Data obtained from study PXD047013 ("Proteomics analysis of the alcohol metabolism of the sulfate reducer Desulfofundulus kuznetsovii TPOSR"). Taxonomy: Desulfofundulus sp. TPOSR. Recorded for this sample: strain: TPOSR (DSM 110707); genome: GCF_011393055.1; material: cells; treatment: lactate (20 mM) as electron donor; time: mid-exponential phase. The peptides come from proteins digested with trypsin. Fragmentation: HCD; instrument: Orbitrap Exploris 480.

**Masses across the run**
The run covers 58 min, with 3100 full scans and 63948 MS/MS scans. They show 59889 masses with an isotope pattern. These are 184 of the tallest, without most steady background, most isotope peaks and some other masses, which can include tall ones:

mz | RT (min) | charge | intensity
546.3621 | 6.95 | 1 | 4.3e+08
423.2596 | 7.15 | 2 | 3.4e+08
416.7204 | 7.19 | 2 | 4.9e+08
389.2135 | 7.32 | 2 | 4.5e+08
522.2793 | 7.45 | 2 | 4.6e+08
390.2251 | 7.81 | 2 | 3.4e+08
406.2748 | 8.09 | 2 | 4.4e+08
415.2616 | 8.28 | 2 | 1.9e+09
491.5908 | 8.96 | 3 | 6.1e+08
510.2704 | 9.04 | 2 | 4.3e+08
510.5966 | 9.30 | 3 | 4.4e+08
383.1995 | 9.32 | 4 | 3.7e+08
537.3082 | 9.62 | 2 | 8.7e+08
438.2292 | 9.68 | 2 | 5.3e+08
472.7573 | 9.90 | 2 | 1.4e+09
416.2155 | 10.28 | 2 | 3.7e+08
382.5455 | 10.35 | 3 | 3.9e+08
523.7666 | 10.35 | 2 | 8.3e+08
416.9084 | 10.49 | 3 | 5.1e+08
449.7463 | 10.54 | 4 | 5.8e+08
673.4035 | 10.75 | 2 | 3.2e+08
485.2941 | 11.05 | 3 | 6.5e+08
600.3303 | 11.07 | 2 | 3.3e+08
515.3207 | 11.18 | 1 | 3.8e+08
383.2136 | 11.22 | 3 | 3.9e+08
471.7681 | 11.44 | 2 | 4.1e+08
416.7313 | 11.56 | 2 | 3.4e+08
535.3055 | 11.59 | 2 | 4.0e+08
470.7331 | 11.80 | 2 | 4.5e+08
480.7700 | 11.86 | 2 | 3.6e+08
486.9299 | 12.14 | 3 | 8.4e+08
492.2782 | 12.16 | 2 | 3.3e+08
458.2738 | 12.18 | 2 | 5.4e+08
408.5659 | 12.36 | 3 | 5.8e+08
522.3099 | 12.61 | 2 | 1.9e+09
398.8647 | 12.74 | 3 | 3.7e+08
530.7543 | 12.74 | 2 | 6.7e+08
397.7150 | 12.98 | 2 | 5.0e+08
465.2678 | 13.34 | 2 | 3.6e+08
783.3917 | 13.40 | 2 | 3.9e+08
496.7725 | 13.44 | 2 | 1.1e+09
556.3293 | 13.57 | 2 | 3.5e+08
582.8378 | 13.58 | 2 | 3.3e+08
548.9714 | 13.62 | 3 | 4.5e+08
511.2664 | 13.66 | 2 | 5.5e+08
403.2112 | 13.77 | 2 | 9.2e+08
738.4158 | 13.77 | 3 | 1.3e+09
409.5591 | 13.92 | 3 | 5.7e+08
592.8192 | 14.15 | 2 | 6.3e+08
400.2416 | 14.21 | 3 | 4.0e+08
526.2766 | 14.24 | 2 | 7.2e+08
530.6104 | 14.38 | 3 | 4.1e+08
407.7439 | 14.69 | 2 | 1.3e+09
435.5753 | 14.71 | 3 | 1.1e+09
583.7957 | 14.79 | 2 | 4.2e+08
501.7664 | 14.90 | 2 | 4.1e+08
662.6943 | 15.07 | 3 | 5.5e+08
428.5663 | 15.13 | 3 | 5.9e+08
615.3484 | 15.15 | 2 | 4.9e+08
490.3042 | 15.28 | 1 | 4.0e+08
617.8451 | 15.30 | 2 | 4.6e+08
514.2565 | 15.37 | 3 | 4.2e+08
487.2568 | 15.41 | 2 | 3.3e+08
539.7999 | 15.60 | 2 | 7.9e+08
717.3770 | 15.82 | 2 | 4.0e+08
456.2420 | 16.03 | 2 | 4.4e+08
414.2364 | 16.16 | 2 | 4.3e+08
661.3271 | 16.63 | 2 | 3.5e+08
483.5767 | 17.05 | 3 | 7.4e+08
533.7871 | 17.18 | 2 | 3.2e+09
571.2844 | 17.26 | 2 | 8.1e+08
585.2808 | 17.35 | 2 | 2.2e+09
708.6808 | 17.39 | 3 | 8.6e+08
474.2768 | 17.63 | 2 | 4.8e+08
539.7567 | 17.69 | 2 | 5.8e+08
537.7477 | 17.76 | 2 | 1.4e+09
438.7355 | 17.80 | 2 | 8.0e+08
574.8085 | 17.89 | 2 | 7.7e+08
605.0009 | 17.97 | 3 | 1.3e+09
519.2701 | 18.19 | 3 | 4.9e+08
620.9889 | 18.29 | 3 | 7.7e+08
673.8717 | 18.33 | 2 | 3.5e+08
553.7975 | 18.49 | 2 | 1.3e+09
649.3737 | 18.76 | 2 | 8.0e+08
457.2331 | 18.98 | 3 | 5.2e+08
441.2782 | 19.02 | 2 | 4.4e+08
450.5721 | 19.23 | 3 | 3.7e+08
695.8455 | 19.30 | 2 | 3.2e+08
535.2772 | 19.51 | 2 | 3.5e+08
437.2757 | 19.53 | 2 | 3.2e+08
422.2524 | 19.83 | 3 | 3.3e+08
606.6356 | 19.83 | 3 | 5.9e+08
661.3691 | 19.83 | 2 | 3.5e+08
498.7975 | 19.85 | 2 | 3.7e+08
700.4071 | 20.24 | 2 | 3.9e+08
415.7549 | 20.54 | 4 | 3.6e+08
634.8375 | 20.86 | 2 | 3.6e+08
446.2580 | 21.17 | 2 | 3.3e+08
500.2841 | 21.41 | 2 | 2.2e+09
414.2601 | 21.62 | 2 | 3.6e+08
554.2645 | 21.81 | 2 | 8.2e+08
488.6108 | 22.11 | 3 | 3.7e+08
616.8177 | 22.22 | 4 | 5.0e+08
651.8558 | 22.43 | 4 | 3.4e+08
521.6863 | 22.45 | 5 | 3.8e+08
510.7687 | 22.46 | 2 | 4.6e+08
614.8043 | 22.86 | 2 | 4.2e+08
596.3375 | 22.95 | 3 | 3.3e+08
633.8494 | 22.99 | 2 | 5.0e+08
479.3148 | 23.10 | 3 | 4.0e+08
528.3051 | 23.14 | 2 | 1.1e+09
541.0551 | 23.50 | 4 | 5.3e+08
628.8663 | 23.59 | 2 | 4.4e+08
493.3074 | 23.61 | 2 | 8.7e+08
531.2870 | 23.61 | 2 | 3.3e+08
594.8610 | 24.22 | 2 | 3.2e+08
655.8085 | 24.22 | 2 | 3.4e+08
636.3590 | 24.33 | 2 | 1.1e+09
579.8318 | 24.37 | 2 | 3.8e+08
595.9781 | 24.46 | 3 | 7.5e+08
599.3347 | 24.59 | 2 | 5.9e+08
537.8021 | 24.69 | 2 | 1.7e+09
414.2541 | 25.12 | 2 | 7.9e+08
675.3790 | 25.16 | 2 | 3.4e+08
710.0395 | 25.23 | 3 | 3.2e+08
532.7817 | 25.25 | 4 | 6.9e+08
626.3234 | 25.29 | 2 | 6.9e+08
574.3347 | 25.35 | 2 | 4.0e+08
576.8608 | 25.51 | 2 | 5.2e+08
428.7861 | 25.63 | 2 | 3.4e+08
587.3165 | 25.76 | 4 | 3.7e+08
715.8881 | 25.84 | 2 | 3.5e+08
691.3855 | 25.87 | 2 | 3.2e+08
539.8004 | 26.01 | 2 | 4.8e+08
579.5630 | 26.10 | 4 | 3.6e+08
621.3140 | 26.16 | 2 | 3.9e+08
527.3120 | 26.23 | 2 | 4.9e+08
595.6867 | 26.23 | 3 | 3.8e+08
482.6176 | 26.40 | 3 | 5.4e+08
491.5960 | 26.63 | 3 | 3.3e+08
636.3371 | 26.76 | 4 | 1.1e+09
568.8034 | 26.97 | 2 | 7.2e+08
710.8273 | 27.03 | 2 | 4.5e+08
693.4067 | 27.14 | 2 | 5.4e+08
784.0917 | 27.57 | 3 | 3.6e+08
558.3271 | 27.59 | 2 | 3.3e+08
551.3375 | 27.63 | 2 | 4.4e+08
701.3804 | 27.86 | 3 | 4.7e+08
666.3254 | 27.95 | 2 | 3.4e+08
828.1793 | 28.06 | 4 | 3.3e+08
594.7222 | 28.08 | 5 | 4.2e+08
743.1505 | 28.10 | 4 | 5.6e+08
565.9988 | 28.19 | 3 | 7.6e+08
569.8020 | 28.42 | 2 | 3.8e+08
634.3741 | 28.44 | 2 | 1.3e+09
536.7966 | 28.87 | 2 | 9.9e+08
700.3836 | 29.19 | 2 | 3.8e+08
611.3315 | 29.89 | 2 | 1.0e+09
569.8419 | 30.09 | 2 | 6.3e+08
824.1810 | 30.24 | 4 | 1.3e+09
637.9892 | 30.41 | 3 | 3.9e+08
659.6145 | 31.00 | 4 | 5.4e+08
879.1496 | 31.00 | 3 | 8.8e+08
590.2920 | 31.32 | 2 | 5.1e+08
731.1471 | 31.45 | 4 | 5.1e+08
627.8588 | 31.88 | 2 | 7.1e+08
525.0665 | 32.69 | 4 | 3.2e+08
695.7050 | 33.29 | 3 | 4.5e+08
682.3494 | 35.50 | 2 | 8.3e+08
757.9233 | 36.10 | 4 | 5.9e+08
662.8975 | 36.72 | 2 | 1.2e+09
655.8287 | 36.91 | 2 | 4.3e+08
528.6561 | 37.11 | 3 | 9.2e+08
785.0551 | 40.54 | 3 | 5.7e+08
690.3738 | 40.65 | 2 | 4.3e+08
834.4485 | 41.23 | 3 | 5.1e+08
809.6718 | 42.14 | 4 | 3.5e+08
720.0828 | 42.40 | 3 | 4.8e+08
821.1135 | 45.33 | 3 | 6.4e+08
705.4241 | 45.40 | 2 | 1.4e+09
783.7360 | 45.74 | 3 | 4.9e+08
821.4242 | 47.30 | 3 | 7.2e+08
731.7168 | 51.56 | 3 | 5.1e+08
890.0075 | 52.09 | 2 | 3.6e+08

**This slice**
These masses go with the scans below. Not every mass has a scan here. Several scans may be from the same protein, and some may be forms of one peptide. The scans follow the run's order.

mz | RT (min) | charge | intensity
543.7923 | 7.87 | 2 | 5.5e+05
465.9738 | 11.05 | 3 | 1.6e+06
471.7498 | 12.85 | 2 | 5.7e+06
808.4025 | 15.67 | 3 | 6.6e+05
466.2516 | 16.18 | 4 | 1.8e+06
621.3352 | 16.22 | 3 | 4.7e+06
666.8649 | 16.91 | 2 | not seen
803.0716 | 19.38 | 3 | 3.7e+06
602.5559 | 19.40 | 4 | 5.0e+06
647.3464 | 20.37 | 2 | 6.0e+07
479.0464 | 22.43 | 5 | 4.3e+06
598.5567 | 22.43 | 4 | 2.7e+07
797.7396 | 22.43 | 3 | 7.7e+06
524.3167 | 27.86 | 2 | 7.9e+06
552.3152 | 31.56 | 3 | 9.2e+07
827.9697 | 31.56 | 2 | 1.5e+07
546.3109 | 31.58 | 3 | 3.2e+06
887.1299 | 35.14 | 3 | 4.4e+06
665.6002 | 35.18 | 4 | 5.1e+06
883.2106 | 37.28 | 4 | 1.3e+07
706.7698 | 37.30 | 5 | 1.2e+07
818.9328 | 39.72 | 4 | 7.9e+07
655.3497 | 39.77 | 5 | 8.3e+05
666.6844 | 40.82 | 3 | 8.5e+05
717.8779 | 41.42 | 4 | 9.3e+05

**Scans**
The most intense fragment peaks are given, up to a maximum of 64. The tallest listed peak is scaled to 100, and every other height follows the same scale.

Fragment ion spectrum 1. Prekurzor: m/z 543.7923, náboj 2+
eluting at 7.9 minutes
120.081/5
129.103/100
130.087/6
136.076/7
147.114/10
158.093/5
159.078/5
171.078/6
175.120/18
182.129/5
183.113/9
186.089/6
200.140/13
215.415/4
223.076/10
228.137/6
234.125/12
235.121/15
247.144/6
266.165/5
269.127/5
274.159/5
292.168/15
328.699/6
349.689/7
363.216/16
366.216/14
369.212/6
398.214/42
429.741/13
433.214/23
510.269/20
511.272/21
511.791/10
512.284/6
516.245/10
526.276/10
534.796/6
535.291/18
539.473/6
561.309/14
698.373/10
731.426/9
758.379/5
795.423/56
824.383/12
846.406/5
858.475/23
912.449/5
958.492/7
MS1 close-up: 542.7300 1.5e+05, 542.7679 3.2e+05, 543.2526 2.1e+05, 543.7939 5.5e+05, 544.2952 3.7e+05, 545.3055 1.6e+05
Suggested sequence: KYPHKPIM(ox)G (prob. 0.99)
Identified fragments:
136.076  immonium Y
159.078  y2-CH4SO
223.076  y2
274.159  b2-H2O
292.168  b2
349.689  y6²⁺
363.216  internal PHK
366.216  y7-CH4SO²⁺
398.214  y7²⁺
433.214  y4
526.276  b4
534.796  p-H2O²⁺
535.291  p-NH3²⁺
561.309  y5
698.373  y6
731.426  y7-CH4SO
795.423  y7
958.492  y8

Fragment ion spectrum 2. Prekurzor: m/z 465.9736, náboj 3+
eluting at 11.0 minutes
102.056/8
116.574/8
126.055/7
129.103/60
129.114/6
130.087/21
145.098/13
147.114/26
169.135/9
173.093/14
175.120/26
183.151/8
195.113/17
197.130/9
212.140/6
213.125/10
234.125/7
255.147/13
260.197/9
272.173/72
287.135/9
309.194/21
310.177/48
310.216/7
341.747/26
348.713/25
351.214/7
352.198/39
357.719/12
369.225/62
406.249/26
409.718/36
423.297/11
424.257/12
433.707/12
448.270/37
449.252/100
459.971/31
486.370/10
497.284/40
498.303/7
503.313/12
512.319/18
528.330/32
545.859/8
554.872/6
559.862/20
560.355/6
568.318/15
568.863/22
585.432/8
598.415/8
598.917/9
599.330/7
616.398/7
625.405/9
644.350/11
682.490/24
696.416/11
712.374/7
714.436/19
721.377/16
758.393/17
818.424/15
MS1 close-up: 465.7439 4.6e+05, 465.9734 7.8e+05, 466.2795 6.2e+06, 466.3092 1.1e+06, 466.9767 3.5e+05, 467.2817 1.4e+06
Suggested sequence: EATRKKPVIILK (prob. 0.99)
Identified fragments:
102.056  a1
129.103  y1-H2O
129.114  immonium R
130.087  y1-NH3
147.114  y1
173.093  a2
260.197  y2
310.216  internal PVI
341.747  y6²⁺
348.713  b6-H2O²⁺
357.719  b6²⁺
406.249  b7²⁺
423.297  internal PVII
459.971  p-H2O³⁺
486.370  y4
503.313  b9-H2O²⁺
512.319  b9²⁺
559.862  b10-H2O²⁺
560.355  b10-NH3²⁺
568.318  b5-H2O
568.863  b10²⁺
585.432  y5
598.415  y10²⁺
598.917  y10²⁺ M+1
616.398  b11-H2O²⁺
625.405  b11²⁺
682.490  y6
696.416  b6-H2O
714.436  b6
Probably co-isolated: TANFPPQR/2 at m/z 465.74, with y1 175.120, b3 287.135, y4 497.284, y5 644.350, y6 758.393

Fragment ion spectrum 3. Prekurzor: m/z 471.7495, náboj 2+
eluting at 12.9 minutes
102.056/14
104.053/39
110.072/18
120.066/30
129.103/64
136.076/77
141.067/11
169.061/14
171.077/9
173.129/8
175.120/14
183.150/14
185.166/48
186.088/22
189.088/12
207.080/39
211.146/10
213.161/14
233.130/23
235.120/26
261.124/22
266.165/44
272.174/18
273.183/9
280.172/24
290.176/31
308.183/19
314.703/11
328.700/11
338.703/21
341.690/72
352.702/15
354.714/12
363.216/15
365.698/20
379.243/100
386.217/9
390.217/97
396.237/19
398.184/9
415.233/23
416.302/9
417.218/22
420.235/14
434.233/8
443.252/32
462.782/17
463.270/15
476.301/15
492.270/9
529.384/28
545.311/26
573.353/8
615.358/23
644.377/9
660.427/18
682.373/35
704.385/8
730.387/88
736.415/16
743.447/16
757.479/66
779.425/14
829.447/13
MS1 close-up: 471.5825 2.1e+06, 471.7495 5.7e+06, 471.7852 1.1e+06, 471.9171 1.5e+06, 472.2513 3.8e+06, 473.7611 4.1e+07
Suggested sequence: YPHKPIMG (prob. 0.99)
Identified fragments:
104.053  immonium M
110.072  immonium H
136.076  immonium Y
207.080  y2
233.130  a2
261.124  b2
341.690  y6²⁺
363.216  internal PHK
390.217  y7²⁺
398.184  b3
417.218  y4
434.233  b7²⁺
476.301  internal HKPI
545.311  y5
573.353  internal PHKPI
682.373  y6
736.415  b6
779.425  y7

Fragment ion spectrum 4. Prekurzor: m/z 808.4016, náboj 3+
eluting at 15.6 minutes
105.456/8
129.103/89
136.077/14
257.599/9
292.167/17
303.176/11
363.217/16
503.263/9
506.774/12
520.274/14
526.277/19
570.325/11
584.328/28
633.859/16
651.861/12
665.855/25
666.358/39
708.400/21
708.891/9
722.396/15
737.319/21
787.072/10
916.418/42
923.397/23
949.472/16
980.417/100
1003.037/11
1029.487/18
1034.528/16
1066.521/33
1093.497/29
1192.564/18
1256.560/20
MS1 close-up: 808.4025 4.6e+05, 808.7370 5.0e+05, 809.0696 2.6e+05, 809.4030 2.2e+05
Compared with scan 1, this peptide measures about 1336.61 Da heavier. Shared peaks include scan 1's b2 and b4. Shifted by that mass, divided by the ion's charge: scan 1's y7²⁺ to 1066.521 (y20²⁺ here).
Suggested sequence: KYPHKPIM(ox)GVYLGGESM(ox)AEGAR (prob. 0.90)
Identified fragments:
136.077  immonium Y
292.167  b2
303.176  y3
363.217  internal PHK
503.263  y5
526.277  b4
584.328  b10²⁺
665.855  b11²⁺
666.358  b11²⁺ M+1
722.396  b12²⁺
737.319  y7
787.072  p-CH4SO³⁺
916.418  y10-CH4SO
923.397  y9
949.472  y18²⁺
980.417  y10
1034.528  y20-CH4SO²⁺
1066.521  y20²⁺
1093.497  y11
1192.564  y12-CH4SO
1256.560  y12

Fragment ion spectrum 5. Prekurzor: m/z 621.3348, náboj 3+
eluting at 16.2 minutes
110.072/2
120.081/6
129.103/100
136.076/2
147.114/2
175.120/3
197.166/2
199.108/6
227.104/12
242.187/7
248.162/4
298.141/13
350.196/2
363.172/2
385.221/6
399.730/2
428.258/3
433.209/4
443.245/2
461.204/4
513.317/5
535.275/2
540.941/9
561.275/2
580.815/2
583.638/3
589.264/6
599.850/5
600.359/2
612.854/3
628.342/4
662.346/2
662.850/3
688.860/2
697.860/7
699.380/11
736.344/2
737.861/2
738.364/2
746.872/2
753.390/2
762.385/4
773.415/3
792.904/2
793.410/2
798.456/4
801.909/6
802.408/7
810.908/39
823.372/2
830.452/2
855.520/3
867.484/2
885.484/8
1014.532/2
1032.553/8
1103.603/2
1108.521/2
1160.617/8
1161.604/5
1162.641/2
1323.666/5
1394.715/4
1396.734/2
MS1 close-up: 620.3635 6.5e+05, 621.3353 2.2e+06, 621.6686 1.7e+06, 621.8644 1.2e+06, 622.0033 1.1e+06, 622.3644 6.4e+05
Suggested sequence: IKPEAYGAFSVADKHTK (prob. 0.99)
Identified fragments:
110.072  immonium H
120.081  immonium F
129.103  y1-H2O
136.076  immonium Y
147.114  y1
199.108  internal PE-CO
227.104  internal PE
242.187  b2
248.162  y2
298.141  internal PEA
350.196  y6²⁺
385.221  y3
399.730  y7²⁺
443.245  y8²⁺
461.204  internal PEAY
513.317  y4
540.941  y15³⁺
580.815  y11²⁺
583.638  y16³⁺
589.264  internal PEAYGA
628.342  y5
662.346  y12²⁺
662.850  y12²⁺ M+1
688.860  y13-H2O²⁺
697.860  y13²⁺
699.380  y6
753.390  y14-H2O²⁺
762.385  y14²⁺
798.456  y7
801.909  y15-H2O²⁺
802.408  y15-NH3²⁺
810.908  y15²⁺
830.452  b8
867.484  y8-H2O
885.484  y8
1014.532  y9-H2O
1032.553  y9
1103.603  y10
1160.617  y11
1323.666  y12
1394.715  y13

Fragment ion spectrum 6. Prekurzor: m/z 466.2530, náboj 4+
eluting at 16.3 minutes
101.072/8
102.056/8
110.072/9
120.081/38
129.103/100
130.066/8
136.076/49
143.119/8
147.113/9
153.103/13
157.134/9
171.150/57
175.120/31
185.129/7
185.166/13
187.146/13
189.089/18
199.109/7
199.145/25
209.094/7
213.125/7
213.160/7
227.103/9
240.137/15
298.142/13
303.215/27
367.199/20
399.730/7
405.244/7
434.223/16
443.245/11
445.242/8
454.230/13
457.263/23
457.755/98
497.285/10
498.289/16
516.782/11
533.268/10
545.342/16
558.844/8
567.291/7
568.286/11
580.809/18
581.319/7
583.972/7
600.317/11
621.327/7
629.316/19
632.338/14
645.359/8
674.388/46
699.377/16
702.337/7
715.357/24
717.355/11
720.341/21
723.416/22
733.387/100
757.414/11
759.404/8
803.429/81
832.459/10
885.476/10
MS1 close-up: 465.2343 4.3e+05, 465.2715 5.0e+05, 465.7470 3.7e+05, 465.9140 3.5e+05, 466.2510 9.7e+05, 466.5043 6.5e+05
The same neutral mass as scan 5, in a different charge state and at about the same time. The peaks in common include that scan's y1, y6, y7²⁺, y8, y8²⁺ and y11²⁺.
Suggested sequence: IKPEAYGAFSVADKHTK (prob. 0.90)
Identified fragments:
102.056  immonium E
110.072  immonium H
120.081  immonium F
129.103  y1-H2O
136.076  immonium Y
147.113  y1
399.730  y7²⁺
443.245  y8²⁺
516.782  y9²⁺
580.809  y11²⁺
699.377  y6
759.404  b7
885.476  y8

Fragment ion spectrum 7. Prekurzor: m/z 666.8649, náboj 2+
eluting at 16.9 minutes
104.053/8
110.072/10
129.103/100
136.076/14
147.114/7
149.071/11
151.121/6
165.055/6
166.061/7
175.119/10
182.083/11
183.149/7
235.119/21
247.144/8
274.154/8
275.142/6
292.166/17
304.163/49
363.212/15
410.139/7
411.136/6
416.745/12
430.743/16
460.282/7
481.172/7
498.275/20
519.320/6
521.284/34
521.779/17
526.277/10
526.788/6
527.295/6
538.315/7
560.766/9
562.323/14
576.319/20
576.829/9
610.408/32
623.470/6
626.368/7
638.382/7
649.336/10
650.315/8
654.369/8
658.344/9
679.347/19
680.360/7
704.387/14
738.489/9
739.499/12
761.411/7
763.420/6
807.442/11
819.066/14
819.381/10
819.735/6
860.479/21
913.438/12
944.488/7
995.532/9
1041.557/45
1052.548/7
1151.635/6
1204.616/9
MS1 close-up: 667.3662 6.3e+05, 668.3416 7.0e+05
Compared with scan 1, the neutral mass is about 246.15 Da heavier. The peaks in common include that scan's b2 and b4. Shifted by that mass, divided by the ion's charge: scan 1's y4 to 679.347 (y6 here), y5 to 807.442 (y7 here), y7 to 1041.557 (y9 here), y7²⁺ to 521.284 (y9²⁺ here), y8 to 1204.616 (y10 here).
Suggested sequence: KYPHKPIMGVY (prob. 0.99)
Identified fragments:
104.053  immonium M
110.072  immonium H
136.076  immonium Y
182.083  y1
274.154  b2-H2O
275.142  b2-NH3
292.166  b2
363.212  internal PHK
498.275  b8²⁺
521.284  y9²⁺
526.277  b4
526.788  b9²⁺
527.295  b9²⁺ M+1
576.319  b10²⁺
654.369  b5
658.344  p-NH3²⁺
679.347  y6
704.387  internal PHKPIM
807.442  y7
944.488  y8
995.532  b8
1041.557  y9
1151.635  b10
1204.616  y10

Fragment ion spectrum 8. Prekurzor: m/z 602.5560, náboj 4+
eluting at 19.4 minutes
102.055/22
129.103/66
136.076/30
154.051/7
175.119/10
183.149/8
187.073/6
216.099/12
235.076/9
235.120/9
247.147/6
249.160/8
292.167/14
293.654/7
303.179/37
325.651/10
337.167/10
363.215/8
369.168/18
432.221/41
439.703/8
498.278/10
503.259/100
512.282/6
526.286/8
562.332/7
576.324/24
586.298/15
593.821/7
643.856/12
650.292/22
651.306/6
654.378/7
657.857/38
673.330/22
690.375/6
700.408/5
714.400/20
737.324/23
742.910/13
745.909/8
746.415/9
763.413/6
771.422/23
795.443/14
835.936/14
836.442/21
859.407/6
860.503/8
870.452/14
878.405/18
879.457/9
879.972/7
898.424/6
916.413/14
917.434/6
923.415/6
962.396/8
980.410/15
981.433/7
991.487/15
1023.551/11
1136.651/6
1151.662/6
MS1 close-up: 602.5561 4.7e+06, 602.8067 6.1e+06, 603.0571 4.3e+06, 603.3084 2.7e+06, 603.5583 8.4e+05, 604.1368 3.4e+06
Relative to scan 4, the neutral mass is about 15.99 Da lighter. Shared peaks include scan 4's b2, y3, y5, y7 and y10. Shifted by that mass, divided by the ion's charge: that scan's b10²⁺ to 576.324, b11²⁺ to 657.857, b12²⁺ to 714.400.
Suggested sequence: KYPHKPIMGVYLGGESM(ox)AEGAR (prob. 0.99)
Identified fragments:
102.055  immonium E
136.076  immonium Y
175.119  y1
187.073  internal GE
235.076  internal SM(ox)
235.120  internal PH
292.167  b2
293.654  y6-CH4SO²⁺
303.179  y3
325.651  y6²⁺
337.167  y7-CH4SO²⁺
363.215  internal PHK
369.168  y7²⁺
432.221  y4
498.278  b8²⁺
503.259  y5
576.324  b10²⁺
586.298  y6-CH4SO
650.292  y6
654.378  b5
657.857  b11²⁺
673.330  y7-CH4SO
714.400  b12²⁺
737.324  y7
742.910  b13²⁺
771.422  b14²⁺
835.936  b15²⁺
836.442  b15²⁺ M+1
870.452  b16-H2O²⁺
879.457  b16²⁺
916.413  y10-CH4SO
962.396  y10-H2O
980.410  y10

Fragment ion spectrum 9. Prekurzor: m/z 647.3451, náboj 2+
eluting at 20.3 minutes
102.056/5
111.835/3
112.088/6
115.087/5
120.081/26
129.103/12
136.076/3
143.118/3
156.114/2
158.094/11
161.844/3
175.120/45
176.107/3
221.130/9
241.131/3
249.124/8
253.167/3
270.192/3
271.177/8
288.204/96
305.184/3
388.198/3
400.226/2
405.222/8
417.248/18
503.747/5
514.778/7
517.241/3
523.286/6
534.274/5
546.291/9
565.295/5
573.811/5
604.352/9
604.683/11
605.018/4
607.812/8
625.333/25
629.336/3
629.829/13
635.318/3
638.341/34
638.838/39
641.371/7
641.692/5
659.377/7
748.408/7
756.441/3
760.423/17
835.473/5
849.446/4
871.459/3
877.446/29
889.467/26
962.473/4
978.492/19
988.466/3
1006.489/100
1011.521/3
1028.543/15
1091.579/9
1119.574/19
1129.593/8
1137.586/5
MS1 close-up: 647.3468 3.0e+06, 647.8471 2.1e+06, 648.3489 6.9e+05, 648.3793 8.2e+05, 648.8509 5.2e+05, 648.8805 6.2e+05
Suggested sequence: no confident match

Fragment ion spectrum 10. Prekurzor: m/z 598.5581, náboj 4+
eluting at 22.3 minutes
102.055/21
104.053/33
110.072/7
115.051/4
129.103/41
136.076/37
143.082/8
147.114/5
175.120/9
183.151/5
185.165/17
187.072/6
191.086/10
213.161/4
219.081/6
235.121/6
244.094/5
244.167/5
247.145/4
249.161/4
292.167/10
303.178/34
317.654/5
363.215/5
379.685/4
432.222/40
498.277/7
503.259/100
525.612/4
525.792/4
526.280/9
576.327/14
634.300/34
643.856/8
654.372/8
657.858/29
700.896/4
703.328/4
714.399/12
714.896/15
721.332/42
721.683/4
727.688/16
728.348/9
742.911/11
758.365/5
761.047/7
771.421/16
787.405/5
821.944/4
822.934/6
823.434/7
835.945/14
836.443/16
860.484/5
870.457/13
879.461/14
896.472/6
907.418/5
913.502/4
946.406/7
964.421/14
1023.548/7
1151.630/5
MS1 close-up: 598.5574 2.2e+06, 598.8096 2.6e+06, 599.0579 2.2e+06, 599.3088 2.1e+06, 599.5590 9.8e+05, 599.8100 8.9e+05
Relative to scan 8, the neutral mass is about 15.99 Da lighter. Shared peaks include scan 8's b13²⁺, b14²⁺, b15²⁺, b16²⁺, y1, y3, y4 and y5. Shifted by that mass, divided by the ion's charge: that scan's y6 to 634.300, y6²⁺ to 317.654, y7 to 721.332, y10 to 964.421.
Suggested sequence: KYPHKPIMGVYLGGESMAEGAR (prob. 0.99)
Identified fragments:
102.055  immonium E
104.053  immonium M
110.072  immonium H
115.051  internal GG
136.076  immonium Y
175.120  y1
187.072  internal GE
191.086  internal SM-CO
219.081  internal SM
235.121  internal PH
244.094  internal GGE
292.167  b2
303.178  y3
317.654  y6²⁺
363.215  internal PHK
432.222  y4
498.277  b8²⁺
503.259  y5
526.280  b4
576.327  b10²⁺
634.300  y6
654.372  b5
657.858  b11²⁺
703.328  y7-H2O
714.399  b12²⁺
714.896  b12²⁺ M+1
721.332  y7
742.911  b13²⁺
771.421  b14²⁺
835.945  b15²⁺
836.443  b15²⁺ M+1
870.457  b16-H2O²⁺
879.461  b16²⁺
946.406  y10-H2O
964.421  y10

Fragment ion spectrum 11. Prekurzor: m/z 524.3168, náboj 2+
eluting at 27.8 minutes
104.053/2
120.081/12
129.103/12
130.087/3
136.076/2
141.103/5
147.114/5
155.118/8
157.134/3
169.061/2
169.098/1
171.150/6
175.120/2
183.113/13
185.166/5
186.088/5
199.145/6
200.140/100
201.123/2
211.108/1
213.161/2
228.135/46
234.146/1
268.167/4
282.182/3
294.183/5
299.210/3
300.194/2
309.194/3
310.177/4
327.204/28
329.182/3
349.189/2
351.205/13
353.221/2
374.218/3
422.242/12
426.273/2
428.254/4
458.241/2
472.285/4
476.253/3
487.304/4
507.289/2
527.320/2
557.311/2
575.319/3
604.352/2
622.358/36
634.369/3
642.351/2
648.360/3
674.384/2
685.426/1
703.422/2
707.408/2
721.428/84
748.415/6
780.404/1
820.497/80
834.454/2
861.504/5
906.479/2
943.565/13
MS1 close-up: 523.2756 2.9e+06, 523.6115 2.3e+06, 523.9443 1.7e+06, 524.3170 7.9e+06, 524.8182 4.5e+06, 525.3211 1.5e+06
Suggested sequence: NLVVISAGFK (prob. 0.50); else NLVVVTAGFK (prob. 0.40)
Identified fragments, taking the likeliest candidate:
120.081  immonium F
129.103  y1-H2O
130.087  y1-NH3
147.114  y1
171.150  internal VV-CO
183.113  internal IS-H2O
185.166  internal LV-CO
199.145  internal VV
200.140  a2
201.123  internal IS
211.108  b2-NH3
213.161  internal LV
228.135  b2
282.182  internal VIS-H2O
294.183  y2
299.210  a3
300.194  internal VIS
309.194  b3-H2O
310.177  b3-NH3
327.204  b3
329.182  internal ISAG
351.205  y3
422.242  y4
426.273  b4
604.352  y6-H2O
622.358  y6
703.422  y7-H2O
721.428  y7
820.497  y8

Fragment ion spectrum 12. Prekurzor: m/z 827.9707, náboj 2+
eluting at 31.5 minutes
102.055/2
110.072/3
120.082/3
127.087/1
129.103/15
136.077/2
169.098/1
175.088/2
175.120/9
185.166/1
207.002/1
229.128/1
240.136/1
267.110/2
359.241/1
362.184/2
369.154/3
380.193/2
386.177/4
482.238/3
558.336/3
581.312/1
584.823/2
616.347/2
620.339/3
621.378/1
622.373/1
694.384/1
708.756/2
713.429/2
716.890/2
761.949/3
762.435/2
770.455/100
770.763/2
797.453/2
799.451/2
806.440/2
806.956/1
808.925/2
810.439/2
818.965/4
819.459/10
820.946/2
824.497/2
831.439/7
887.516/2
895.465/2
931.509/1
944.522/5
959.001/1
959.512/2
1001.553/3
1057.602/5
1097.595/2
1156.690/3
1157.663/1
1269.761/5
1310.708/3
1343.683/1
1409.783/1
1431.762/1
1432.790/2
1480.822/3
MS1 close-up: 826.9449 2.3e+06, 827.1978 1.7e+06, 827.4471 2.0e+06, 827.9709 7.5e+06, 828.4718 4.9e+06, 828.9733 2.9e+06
Suggested sequence: DNRLVLLGSEAAAVAR (prob. 0.99)
Identified fragments:
102.055  immonium E
175.120  y1
229.128  y2-NH3
369.154  b3-NH3
386.177  b3
482.238  b4-NH3
558.336  y6
581.312  b5-NH3
584.823  b11²⁺
620.339  b12²⁺
694.384  b6-NH3
713.429  y14²⁺
761.949  y15-NH3²⁺
770.455  y15²⁺
818.965  p-H2O²⁺
819.459  p-NH3²⁺
824.497  b7
831.439  y9
944.522  y10
1057.602  y11
1097.595  b10
1156.690  y12
1269.761  y13
1310.708  b13
1409.783  b14
1480.822  b15

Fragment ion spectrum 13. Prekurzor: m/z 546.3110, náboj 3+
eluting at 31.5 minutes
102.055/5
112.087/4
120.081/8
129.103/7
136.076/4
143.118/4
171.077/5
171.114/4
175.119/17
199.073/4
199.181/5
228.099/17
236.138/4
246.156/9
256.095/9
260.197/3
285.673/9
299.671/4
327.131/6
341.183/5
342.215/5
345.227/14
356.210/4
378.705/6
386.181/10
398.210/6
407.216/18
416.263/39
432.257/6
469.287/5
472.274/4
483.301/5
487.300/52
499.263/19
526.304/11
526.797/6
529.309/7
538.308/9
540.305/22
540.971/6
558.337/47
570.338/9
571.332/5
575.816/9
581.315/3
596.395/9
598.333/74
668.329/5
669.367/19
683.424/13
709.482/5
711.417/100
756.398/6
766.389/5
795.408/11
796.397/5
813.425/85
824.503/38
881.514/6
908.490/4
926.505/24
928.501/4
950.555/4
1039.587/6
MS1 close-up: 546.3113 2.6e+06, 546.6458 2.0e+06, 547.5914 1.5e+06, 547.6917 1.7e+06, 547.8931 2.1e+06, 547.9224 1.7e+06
Relative to scan 12, this peptide measures about 18.02 Da lighter. The peaks in common include scan 12's b3, b7, y1 and y6. Shifted by that mass, divided by the ion's charge: that scan's b11²⁺ to 575.816, y9 to 813.425, y10 to 926.505, y11 to 1039.587.
Suggested sequence: DNRLVLLGSE(-h2o)AAAVAR (prob. 0.65); else DNRLVLLGS(-h2o)EAAAVAR (prob. 0.25)
Identified fragments, taking the likeliest candidate:
112.087  immonium R-NH3
143.118  internal LG-CO
171.077  internal SE(-h2o)-CO
171.114  internal LG
175.119  y1
199.073  internal SE(-h2o)
246.156  y2
256.095  internal GSE(-h2o)
299.671  b5²⁺
327.131  internal GSE(-h2o)A
345.227  y3
356.210  b6²⁺
378.705  y8²⁺
386.181  b3
398.210  y9-H2O²⁺
407.216  y9²⁺
416.263  y4
432.257  b8-H2O²⁺
483.301  internal NRLV
487.300  y5
499.263  b4
540.305  b10²⁺
558.337  y6
570.338  a5
575.816  b11²⁺
598.333  b5
669.367  y7
683.424  a6
711.417  b6
756.398  y8
795.408  y9-H2O
796.397  y9-NH3
813.425  y9
824.503  b7
881.514  b8
908.490  y10-H2O
926.505  y10
950.555  b9-H2O
1039.587  y11

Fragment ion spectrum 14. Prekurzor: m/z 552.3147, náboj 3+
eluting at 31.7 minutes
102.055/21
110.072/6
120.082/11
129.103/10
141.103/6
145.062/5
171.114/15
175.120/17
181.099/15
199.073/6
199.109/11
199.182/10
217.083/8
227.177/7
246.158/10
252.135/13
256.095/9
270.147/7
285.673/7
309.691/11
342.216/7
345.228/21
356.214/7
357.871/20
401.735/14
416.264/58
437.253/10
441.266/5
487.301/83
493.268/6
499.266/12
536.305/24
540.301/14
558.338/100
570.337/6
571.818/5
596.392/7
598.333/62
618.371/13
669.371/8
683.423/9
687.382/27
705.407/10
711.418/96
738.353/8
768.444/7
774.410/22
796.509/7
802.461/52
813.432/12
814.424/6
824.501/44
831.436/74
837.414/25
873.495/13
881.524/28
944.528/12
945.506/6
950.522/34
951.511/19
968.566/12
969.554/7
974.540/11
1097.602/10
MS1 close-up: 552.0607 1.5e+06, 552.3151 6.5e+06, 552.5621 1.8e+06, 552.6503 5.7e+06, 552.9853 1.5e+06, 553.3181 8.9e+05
Same neutral mass as scan 12, in a different charge state and at about the same time. Recurring here: that scan's b7, b10, y1, y6, y9 and y10.
Suggested sequence: DNRLVLLGSEAAAVAR (prob. 0.99)
Identified fragments:
102.055  immonium E
145.062  internal GS
171.114  internal LG
175.120  y1
199.073  internal SE-H2O
199.182  internal LL-CO
217.083  internal SE
227.177  internal LL
246.158  y2
345.228  y3
356.214  b6²⁺
416.264  y4
441.266  b8²⁺
487.301  y5
499.266  b4
540.301  b10-H2O²⁺
558.338  y6
570.337  a5
598.333  b5
669.371  y7-H2O
683.423  a6
687.382  y7
711.418  b6
774.410  y8
796.509  a7
813.432  y9-H2O
824.501  b7
831.436  y9
881.524  b8
944.528  y10
968.566  b9
1097.602  b10

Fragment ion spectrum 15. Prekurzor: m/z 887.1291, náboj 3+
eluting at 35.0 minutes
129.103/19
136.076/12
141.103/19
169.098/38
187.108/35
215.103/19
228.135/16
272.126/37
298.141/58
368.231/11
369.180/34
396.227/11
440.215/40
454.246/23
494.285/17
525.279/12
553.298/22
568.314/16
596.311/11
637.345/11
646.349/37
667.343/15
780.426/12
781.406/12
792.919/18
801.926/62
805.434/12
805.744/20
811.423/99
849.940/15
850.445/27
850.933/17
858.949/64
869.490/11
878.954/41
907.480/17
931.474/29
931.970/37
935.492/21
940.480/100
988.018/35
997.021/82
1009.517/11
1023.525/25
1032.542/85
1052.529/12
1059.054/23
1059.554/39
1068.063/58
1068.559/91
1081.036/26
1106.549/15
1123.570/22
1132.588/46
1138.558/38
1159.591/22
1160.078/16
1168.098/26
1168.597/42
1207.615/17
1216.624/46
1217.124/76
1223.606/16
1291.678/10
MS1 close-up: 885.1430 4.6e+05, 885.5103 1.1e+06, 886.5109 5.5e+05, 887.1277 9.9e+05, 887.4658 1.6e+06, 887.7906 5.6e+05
Suggested sequence: GGLPAEAALYNPVDVLGDARADRYR (prob. 0.99)
Identified fragments:
136.076  immonium Y
141.103  internal PA-CO
169.098  internal PA
187.108  internal VD-CO
215.103  internal VD
228.135  b3
272.126  internal AEA
298.141  internal PAE
368.231  a5
369.180  internal PAEA
396.227  b5
440.215  internal PAEAA
454.246  y7²⁺
494.285  y3
553.298  internal PAEAAL
568.314  a7
596.311  b7
637.345  y11-H2O²⁺
646.349  y11²⁺
667.343  b8
780.426  b9
792.919  y14-H2O²⁺
801.926  y14²⁺
811.423  y22³⁺
849.940  y15-H2O²⁺
850.445  y15-NH3²⁺
858.949  y15²⁺
907.480  y7
931.474  y16-H2O²⁺
931.970  y16-NH3²⁺
940.480  y16²⁺
988.018  y17-H2O²⁺
997.021  y17²⁺
1023.525  y18-H2O²⁺
1032.542  y18²⁺
1059.054  y19-H2O²⁺
1059.554  y19-NH3²⁺
1068.063  y19²⁺
1068.559  y19²⁺ M+1
1123.570  y20-H2O²⁺
1132.588  y20²⁺
1159.591  y21-NH3²⁺
1168.098  y21²⁺
1168.597  y21²⁺ M+1
1207.615  y22-H2O²⁺
1216.624  y22²⁺
1217.124  y22²⁺ M+1
1291.678  y11

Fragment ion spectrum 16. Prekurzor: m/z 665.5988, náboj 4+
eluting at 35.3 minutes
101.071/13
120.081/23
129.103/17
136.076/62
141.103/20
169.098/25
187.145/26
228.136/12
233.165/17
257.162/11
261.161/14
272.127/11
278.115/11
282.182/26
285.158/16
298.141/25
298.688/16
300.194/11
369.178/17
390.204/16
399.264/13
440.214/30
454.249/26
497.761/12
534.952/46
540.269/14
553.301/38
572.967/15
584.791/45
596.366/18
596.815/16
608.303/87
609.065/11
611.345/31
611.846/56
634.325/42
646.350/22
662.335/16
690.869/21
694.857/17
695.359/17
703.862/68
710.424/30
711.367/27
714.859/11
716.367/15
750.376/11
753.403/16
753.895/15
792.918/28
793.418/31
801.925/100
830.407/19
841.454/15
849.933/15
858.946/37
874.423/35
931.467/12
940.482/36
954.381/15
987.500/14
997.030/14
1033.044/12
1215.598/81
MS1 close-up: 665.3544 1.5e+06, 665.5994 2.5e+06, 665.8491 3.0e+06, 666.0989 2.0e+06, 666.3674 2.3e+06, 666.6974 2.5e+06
Same neutral mass as scan 15, at another charge and at about the same time. The peaks in common include scan 15's b3, y7²⁺, y11²⁺, y14²⁺, y15²⁺, y16²⁺ and y17²⁺.
Suggested sequence: GGLPAEAALYNPVDVLGDARADRYR (prob. 0.90)
Identified fragments:
136.076  immonium Y
228.136  b3
272.127  internal AEA
282.182  internal LPA
298.141  internal PAE
369.178  internal PAEA
440.214  internal PAEAA
454.249  y7²⁺
534.952  y14³⁺
540.269  y9²⁺
553.301  internal PAEAAL
572.967  y15³⁺
596.815  y10²⁺
646.350  y11²⁺
662.335  y5-H2O
694.857  y12-H2O²⁺
695.359  y12-H2O²⁺ M+1
703.862  y12²⁺
753.403  y13²⁺
792.918  y14-H2O²⁺
793.418  y14-NH3²⁺
801.925  y14²⁺
858.946  y15²⁺
931.467  y16-H2O²⁺
940.482  y16²⁺
997.030  y17²⁺
Probably co-isolated: LSVVVAGGVPMIYGDLGHGR/3 at m/z 666.36, with b3 300.194, b4 399.264, y8 874.423, y9 987.500, y11 1215.598

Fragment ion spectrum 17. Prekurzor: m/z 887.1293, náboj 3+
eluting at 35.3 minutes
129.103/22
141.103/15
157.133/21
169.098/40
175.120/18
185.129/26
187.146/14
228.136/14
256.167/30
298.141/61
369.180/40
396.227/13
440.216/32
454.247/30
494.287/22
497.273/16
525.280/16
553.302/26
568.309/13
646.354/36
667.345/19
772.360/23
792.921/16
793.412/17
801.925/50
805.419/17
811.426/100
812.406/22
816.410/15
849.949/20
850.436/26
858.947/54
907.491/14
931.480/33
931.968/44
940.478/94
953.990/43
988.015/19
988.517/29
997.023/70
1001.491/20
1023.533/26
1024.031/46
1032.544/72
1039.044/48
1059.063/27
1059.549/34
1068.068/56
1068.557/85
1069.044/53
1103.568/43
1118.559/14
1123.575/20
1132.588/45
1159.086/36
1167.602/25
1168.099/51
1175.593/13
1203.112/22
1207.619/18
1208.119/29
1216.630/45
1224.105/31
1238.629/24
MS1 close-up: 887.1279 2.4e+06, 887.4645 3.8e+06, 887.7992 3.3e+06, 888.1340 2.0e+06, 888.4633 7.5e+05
Same neutral mass as scan 16, in a different charge state and at about the same time. The peaks in common include that scan's b3, y7²⁺, y11²⁺, y14²⁺, y15²⁺, y16²⁺ and y17²⁺.
Suggested sequence: GGLPAEAALYNPVDVLGDARADRYR (prob. 0.99)
Identified fragments:
141.103  internal PA-CO
157.133  internal AL-CO
169.098  internal PA
175.120  y1
185.129  internal AL
228.136  b3
256.167  internal AAL
298.141  internal PAE
369.180  internal PAEA
396.227  b5
440.216  internal PAEAA
454.247  y7²⁺
494.287  y3
553.302  internal PAEAAL
646.354  y11²⁺
667.345  b8
792.921  y14-H2O²⁺
793.412  y14-NH3²⁺
801.925  y14²⁺
811.426  y22³⁺
849.949  y15-H2O²⁺
850.436  y15-NH3²⁺
858.947  y15²⁺
907.491  y7
931.480  y16-H2O²⁺
931.968  y16-NH3²⁺
940.478  y16²⁺
988.015  y17-H2O²⁺
988.517  y17-NH3²⁺
997.023  y17²⁺
1023.533  y18-H2O²⁺
1024.031  y18-NH3²⁺
1032.544  y18²⁺
1059.063  y19-H2O²⁺
1059.549  y19-NH3²⁺
1068.068  y19²⁺
1123.575  y20-H2O²⁺
1132.588  y20²⁺
1159.086  y21-H2O²⁺
1168.099  y21²⁺
1175.593  y10-NH3
1207.619  y22-H2O²⁺
1208.119  y22-NH3²⁺
1216.630  y22²⁺

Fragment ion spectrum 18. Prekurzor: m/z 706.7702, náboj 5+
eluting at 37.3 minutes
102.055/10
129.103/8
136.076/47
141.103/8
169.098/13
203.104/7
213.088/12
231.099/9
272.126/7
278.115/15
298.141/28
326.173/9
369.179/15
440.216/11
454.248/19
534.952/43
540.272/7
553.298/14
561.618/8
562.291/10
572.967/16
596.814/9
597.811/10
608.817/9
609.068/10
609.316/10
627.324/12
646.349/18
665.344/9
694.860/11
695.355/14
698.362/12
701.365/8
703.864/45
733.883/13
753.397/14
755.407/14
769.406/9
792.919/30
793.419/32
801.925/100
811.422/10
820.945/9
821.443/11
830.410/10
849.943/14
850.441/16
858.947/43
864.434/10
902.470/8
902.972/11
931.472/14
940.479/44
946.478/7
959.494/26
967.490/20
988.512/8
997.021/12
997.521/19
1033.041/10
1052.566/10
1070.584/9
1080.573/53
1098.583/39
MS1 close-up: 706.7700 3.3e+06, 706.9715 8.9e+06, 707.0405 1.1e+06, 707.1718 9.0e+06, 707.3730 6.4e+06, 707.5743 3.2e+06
Suggested sequence: ETIDELRAGLPAEAALYNPVDVLGDGK(ac)ADRYR (prob. 0.99)
Identified fragments:
102.055  a1
136.076  immonium Y
141.103  internal PA-CO
169.098  internal PA
203.104  a2
213.088  b2-H2O
231.099  b2
272.126  internal AEA
278.115  internal YN
298.141  internal PAE
326.173  b3-H2O
369.179  internal PAEA
440.216  internal PAEAA
454.248  y7²⁺
534.952  y14³⁺
540.272  y9²⁺
572.967  y15³⁺
596.814  y10²⁺
609.316  y4
627.324  y16³⁺
646.349  y11²⁺
694.860  y12-H2O²⁺
695.355  y12-NH3²⁺
698.362  b13²⁺
703.864  y12²⁺
733.883  b14²⁺
753.397  y13²⁺
769.406  b15²⁺
792.919  y14-H2O²⁺
793.419  y14-NH3²⁺
801.925  y14²⁺
811.422  y22³⁺
849.943  y15-H2O²⁺
850.441  y15-NH3²⁺
858.947  y15²⁺
931.472  y16-H2O²⁺
940.479  y16²⁺
967.490  b9-H2O
988.512  y17-NH3²⁺
997.021  y17²⁺
997.521  y17²⁺ M+1
1080.573  b10-H2O
1098.583  b10

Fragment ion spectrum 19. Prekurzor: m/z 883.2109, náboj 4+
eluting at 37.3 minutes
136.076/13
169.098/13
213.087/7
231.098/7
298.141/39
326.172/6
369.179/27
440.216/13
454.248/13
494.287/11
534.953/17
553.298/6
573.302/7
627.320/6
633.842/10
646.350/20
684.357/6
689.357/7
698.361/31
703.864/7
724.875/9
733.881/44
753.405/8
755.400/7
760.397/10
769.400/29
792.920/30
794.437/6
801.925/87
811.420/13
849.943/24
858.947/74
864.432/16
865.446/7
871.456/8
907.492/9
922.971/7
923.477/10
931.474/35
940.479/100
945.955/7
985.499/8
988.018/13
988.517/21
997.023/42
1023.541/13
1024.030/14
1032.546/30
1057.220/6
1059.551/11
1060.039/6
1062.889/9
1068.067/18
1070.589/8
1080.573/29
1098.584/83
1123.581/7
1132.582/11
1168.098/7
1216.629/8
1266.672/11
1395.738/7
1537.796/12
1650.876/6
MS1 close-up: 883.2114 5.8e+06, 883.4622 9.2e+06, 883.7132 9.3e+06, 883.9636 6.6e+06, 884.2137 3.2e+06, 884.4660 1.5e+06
The same neutral mass as scan 18, at another charge and at about the same time. The peaks in common include that scan's y13²⁺, y14²⁺, y14³⁺, y15²⁺, y16²⁺, y16³⁺, y17²⁺ and y22³⁺.
Suggested sequence: ETIDELRAGLPAEAALYNPVDVLGDGK(ac)ADRYR (prob. 0.99)
Identified fragments:
136.076  immonium Y
169.098  internal PA
213.087  b2-H2O
231.098  b2
298.141  internal PAE
326.172  b3-H2O
369.179  internal PAEA
440.216  internal PAEAA
454.248  y7²⁺
494.287  y3
534.953  y14³⁺
627.320  y16³⁺
633.842  b12²⁺
646.350  y11²⁺
689.357  b13-H2O²⁺
698.361  b13²⁺
703.864  y12²⁺
724.875  b14-H2O²⁺
733.881  b14²⁺
753.405  y13²⁺
755.400  y20³⁺
760.397  b15-H2O²⁺
769.400  b15²⁺
792.920  y14-H2O²⁺
801.925  y14²⁺
811.420  y22³⁺
849.943  y15-H2O²⁺
858.947  y15²⁺
907.492  y7
931.474  y16-H2O²⁺
940.479  y16²⁺
985.499  b9
988.018  y17-H2O²⁺
988.517  y17-NH3²⁺
997.023  y17²⁺
1023.541  y18-H2O²⁺
1024.030  y18-NH3²⁺
1032.546  y18²⁺
1059.551  y19-NH3²⁺
1062.889  y29³⁺
1068.067  y19²⁺
1070.589  a10
1080.573  b10-H2O
1098.584  b10
1123.581  y20-H2O²⁺
1132.582  y20²⁺
1168.098  y21²⁺
1216.629  y22²⁺
1266.672  b12
1395.738  b13
1537.796  b15
1650.876  b16

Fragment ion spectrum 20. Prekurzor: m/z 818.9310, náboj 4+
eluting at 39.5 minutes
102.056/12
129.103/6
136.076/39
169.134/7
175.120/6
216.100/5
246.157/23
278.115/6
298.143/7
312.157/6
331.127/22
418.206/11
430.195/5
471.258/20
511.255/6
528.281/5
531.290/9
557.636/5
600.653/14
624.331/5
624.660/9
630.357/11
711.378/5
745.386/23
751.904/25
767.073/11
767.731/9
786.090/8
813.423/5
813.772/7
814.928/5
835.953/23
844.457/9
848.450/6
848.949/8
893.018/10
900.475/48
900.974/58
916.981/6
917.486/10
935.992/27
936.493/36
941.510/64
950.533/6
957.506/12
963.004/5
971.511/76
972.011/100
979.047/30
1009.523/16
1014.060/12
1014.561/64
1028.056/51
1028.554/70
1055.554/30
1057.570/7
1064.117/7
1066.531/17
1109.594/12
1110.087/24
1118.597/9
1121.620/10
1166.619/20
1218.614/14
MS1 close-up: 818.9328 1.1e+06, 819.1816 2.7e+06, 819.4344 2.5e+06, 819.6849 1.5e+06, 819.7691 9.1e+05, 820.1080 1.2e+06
Suggested sequence: (ac)-FTKETIEDLRGGLPAEAALYNPVDVLGDAR (prob. 0.60); else FTK(ac)ETIEDLRGGLPAEAALYNPVDVLGDAR (prob. 0.35)
Identified fragments, taking the likeliest candidate:
102.056  immonium E
136.076  immonium Y
175.120  y1
246.157  y2
278.115  internal YN
298.143  internal PAE
312.157  internal PVD
418.206  y4
471.258  y9²⁺
528.281  y10²⁺
531.290  y5
557.636  b15³⁺
600.653  b16³⁺
624.331  b17³⁺
624.660  b17³⁺ M+1
630.357  y6
745.386  y7
751.904  b13²⁺
835.953  b15²⁺
844.457  y8
900.475  b16²⁺
900.974  b16²⁺ M+1
935.992  b17²⁺
936.493  b17²⁺ M+1
941.510  y9
963.004  b18-NH3²⁺
971.511  b18²⁺
972.011  b18²⁺ M+1
1028.056  b19²⁺
1028.554  y29³⁺
1055.554  y10
1109.594  b20²⁺
1110.087  b20²⁺ M+1
1166.619  b21²⁺
1218.614  y11

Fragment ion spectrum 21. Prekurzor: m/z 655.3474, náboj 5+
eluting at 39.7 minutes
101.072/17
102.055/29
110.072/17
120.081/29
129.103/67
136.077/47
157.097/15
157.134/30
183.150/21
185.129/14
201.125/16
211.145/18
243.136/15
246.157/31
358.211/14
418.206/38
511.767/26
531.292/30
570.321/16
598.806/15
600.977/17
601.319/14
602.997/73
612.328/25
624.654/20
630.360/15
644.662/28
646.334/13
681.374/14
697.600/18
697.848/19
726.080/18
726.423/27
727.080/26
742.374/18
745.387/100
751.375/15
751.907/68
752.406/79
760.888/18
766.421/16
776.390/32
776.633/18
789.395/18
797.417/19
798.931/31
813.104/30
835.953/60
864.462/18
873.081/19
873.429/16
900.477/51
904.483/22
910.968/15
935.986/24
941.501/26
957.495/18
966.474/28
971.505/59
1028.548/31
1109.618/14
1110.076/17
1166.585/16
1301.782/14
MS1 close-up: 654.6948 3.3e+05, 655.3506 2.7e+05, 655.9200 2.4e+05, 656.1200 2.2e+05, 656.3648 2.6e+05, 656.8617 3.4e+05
Suggested sequence: FTK(ac)ETIEDLRGGLPAEAALYNPVDVLGDAR (prob. 0.70); else (ac)-FTKETIEDLRGGLPAEAALYNPVDVLGDAR (prob. 0.20)
Identified fragments, taking the likeliest candidate:
102.055  immonium E
120.081  immonium F
136.077  immonium Y
246.157  y2
418.206  y4
531.292  y5
630.360  y6
745.387  y7
751.907  b13²⁺
752.406  b13²⁺ M+1
835.953  b15²⁺
935.986  b17²⁺
971.505  b18²⁺

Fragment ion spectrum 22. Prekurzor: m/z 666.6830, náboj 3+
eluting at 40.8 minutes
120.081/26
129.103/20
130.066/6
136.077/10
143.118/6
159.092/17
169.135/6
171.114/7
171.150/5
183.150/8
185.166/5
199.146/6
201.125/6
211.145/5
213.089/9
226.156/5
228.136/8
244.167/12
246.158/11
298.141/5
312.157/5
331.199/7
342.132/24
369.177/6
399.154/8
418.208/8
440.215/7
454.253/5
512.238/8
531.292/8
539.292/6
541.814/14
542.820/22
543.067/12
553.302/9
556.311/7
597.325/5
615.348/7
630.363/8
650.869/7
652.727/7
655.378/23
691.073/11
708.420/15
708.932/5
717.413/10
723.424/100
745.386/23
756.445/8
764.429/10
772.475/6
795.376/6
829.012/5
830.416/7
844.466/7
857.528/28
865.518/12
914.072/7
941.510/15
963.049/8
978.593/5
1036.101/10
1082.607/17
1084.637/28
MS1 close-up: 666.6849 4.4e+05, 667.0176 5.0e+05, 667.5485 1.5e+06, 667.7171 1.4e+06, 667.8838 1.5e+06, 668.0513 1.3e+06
Suggested sequence: GGLPAEAALYNPVDVLGDAR (prob. 0.90)
Identified fragments:
136.077  immonium Y
228.136  b3
246.158  y2
418.208  y4
531.292  y5
630.363  y6
745.386  y7
844.466  y8
941.510  y9

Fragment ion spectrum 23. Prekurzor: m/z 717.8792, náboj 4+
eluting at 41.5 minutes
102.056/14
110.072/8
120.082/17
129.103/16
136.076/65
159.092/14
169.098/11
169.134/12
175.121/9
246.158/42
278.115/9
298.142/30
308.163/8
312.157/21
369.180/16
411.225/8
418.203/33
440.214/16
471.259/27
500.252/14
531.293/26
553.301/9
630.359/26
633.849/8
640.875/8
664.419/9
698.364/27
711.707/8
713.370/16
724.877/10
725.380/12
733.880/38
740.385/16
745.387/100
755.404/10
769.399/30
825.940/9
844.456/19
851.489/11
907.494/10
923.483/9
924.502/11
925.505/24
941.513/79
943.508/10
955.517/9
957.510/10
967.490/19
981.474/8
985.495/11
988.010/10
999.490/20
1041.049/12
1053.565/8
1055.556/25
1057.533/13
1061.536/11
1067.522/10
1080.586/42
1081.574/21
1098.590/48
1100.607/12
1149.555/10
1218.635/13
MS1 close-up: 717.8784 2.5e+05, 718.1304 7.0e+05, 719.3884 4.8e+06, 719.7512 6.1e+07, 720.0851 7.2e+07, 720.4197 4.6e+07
Suggested sequence: ETIED(me)LRGGLPAEAALYNPVDVLGDAR (prob. 0.40); else ETIEDLR(me)GGLPAEAALYNPVDVLGDAR (prob. 0.15); else E(me)TIEDLRGGLPAEAALYNPVDVLGDAR (prob. 0.15); else ETIE(me)DLRGGLPAEAALYNPVDVLGDAR (prob. 0.15)
Identified fragments, taking the likeliest candidate:
102.056  a1
136.076  immonium Y
169.098  internal PA
175.121  y1
246.158  y2
278.115  internal YN
298.142  internal PAE
312.157  internal PVD
369.180  internal PAEA
411.225  internal LPAE
418.203  y4
440.214  internal PAEAA
471.259  y9²⁺
531.293  y5
553.301  internal PAEAAL
630.359  y6
633.849  b12²⁺
698.364  b13²⁺
713.370  p-H2O⁴⁺
724.877  b14-H2O²⁺
725.380  b14-NH3²⁺
733.880  b14²⁺
745.387  y7
769.399  b15²⁺
825.940  b16²⁺
844.456  y8
941.513  y9
957.510  a9
967.490  b9-H2O
985.495  b9
1053.565  b20-H2O²⁺
1055.556  y10
1080.586  b10-H2O
1081.574  b10-NH3
1098.590  b10
1218.635  y11

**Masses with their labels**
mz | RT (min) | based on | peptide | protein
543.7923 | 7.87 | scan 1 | KYPHKPIM(ox)G | Acetyltransferase (A0A1M6ELP2)
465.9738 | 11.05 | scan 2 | EATRKKPVIILK | Acetyltransferase (A0A1M6ELP2)
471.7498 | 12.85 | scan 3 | YPHKPIMG | Acetyltransferase (A0A1M6ELP2)
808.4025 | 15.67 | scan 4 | KYPHKPIM(ox)GVYLGGESM(ox)AEGAR | Acetyltransferase (A0A1M6ELP2)
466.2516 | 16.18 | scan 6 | IKPEAYGAFSVADKHTK | DUF458 domain-containing protein (A0A1M6LTY2)
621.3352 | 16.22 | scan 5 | IKPEAYGAFSVADKHTK | DUF458 domain-containing protein (A0A1M6LTY2)
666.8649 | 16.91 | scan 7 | KYPHKPIMGVY | Acetyltransferase (A0A1M6ELP2)
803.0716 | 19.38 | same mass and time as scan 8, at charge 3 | KYPHKPIMGVYLGGESM(ox)AEGAR | Acetyltransferase (A0A1M6ELP2)
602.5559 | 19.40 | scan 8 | KYPHKPIMGVYLGGESM(ox)AEGAR | Acetyltransferase (A0A1M6ELP2)
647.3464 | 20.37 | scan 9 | not assigned | -
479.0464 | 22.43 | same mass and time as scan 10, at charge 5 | KYPHKPIMGVYLGGESMAEGAR | Acetyltransferase (A0A1M6ELP2)
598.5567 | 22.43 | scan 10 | KYPHKPIMGVYLGGESMAEGAR | Acetyltransferase (A0A1M6ELP2)
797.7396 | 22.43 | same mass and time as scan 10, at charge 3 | KYPHKPIMGVYLGGESMAEGAR | Acetyltransferase (A0A1M6ELP2)
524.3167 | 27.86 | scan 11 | NLVVISAGFK (uncertain) | -
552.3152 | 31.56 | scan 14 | DNRLVLLGSEAAAVAR | a variant or close relative of Acetyltransferase (A0A1M6ELP2)
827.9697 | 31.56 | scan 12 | DNRLVLLGSEAAAVAR | a variant or close relative of Acetyltransferase (A0A1M6ELP2)
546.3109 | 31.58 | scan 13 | DNRLVLLGSE(-h2o)AAAVAR (site uncertain) | a variant or close relative of Acetyltransferase (A0A1M6ELP2)
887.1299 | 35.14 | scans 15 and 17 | GGLPAEAALYNPVDVLGDARADRYR | Acetyltransferase (A0A1M6ELP2)
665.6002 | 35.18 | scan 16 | GGLPAEAALYNPVDVLGDARADRYR | Acetyltransferase (A0A1M6ELP2)
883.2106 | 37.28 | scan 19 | ETIDELRAGLPAEAALYNPVDVLGDGK(ac)ADRYR | a variant or close relative of Acetyltransferase (A0A1M6ELP2)
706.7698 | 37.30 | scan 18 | ETIDELRAGLPAEAALYNPVDVLGDGK(ac)ADRYR | a variant or close relative of Acetyltransferase (A0A1M6ELP2)
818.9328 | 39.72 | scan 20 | (ac)-FTKETIEDLRGGLPAEAALYNPVDVLGDAR (site uncertain) | Acetyltransferase (A0A1M6ELP2)
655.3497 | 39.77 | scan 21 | FTK(ac)ETIEDLRGGLPAEAALYNPVDVLGDAR (site uncertain) | Acetyltransferase (A0A1M6ELP2)
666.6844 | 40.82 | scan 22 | GGLPAEAALYNPVDVLGDAR | Acetyltransferase (A0A1M6ELP2)
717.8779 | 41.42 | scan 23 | ETIED(me)LRGGLPAEAALYNPVDVLGDAR (site uncertain) | Acetyltransferase (A0A1M6ELP2)

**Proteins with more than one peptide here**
- Scans 1, 2, 3, 4, 7, 8, 10, 12, 13, 14, 15, 16, 17, 18, 19, 20, 21, 22 and 23: 11 peptides of Acetyltransferase (SAMN02745219_01243, A0A1M6ELP2, Desulfofundulus thermosubterraneus) or of its close relatives.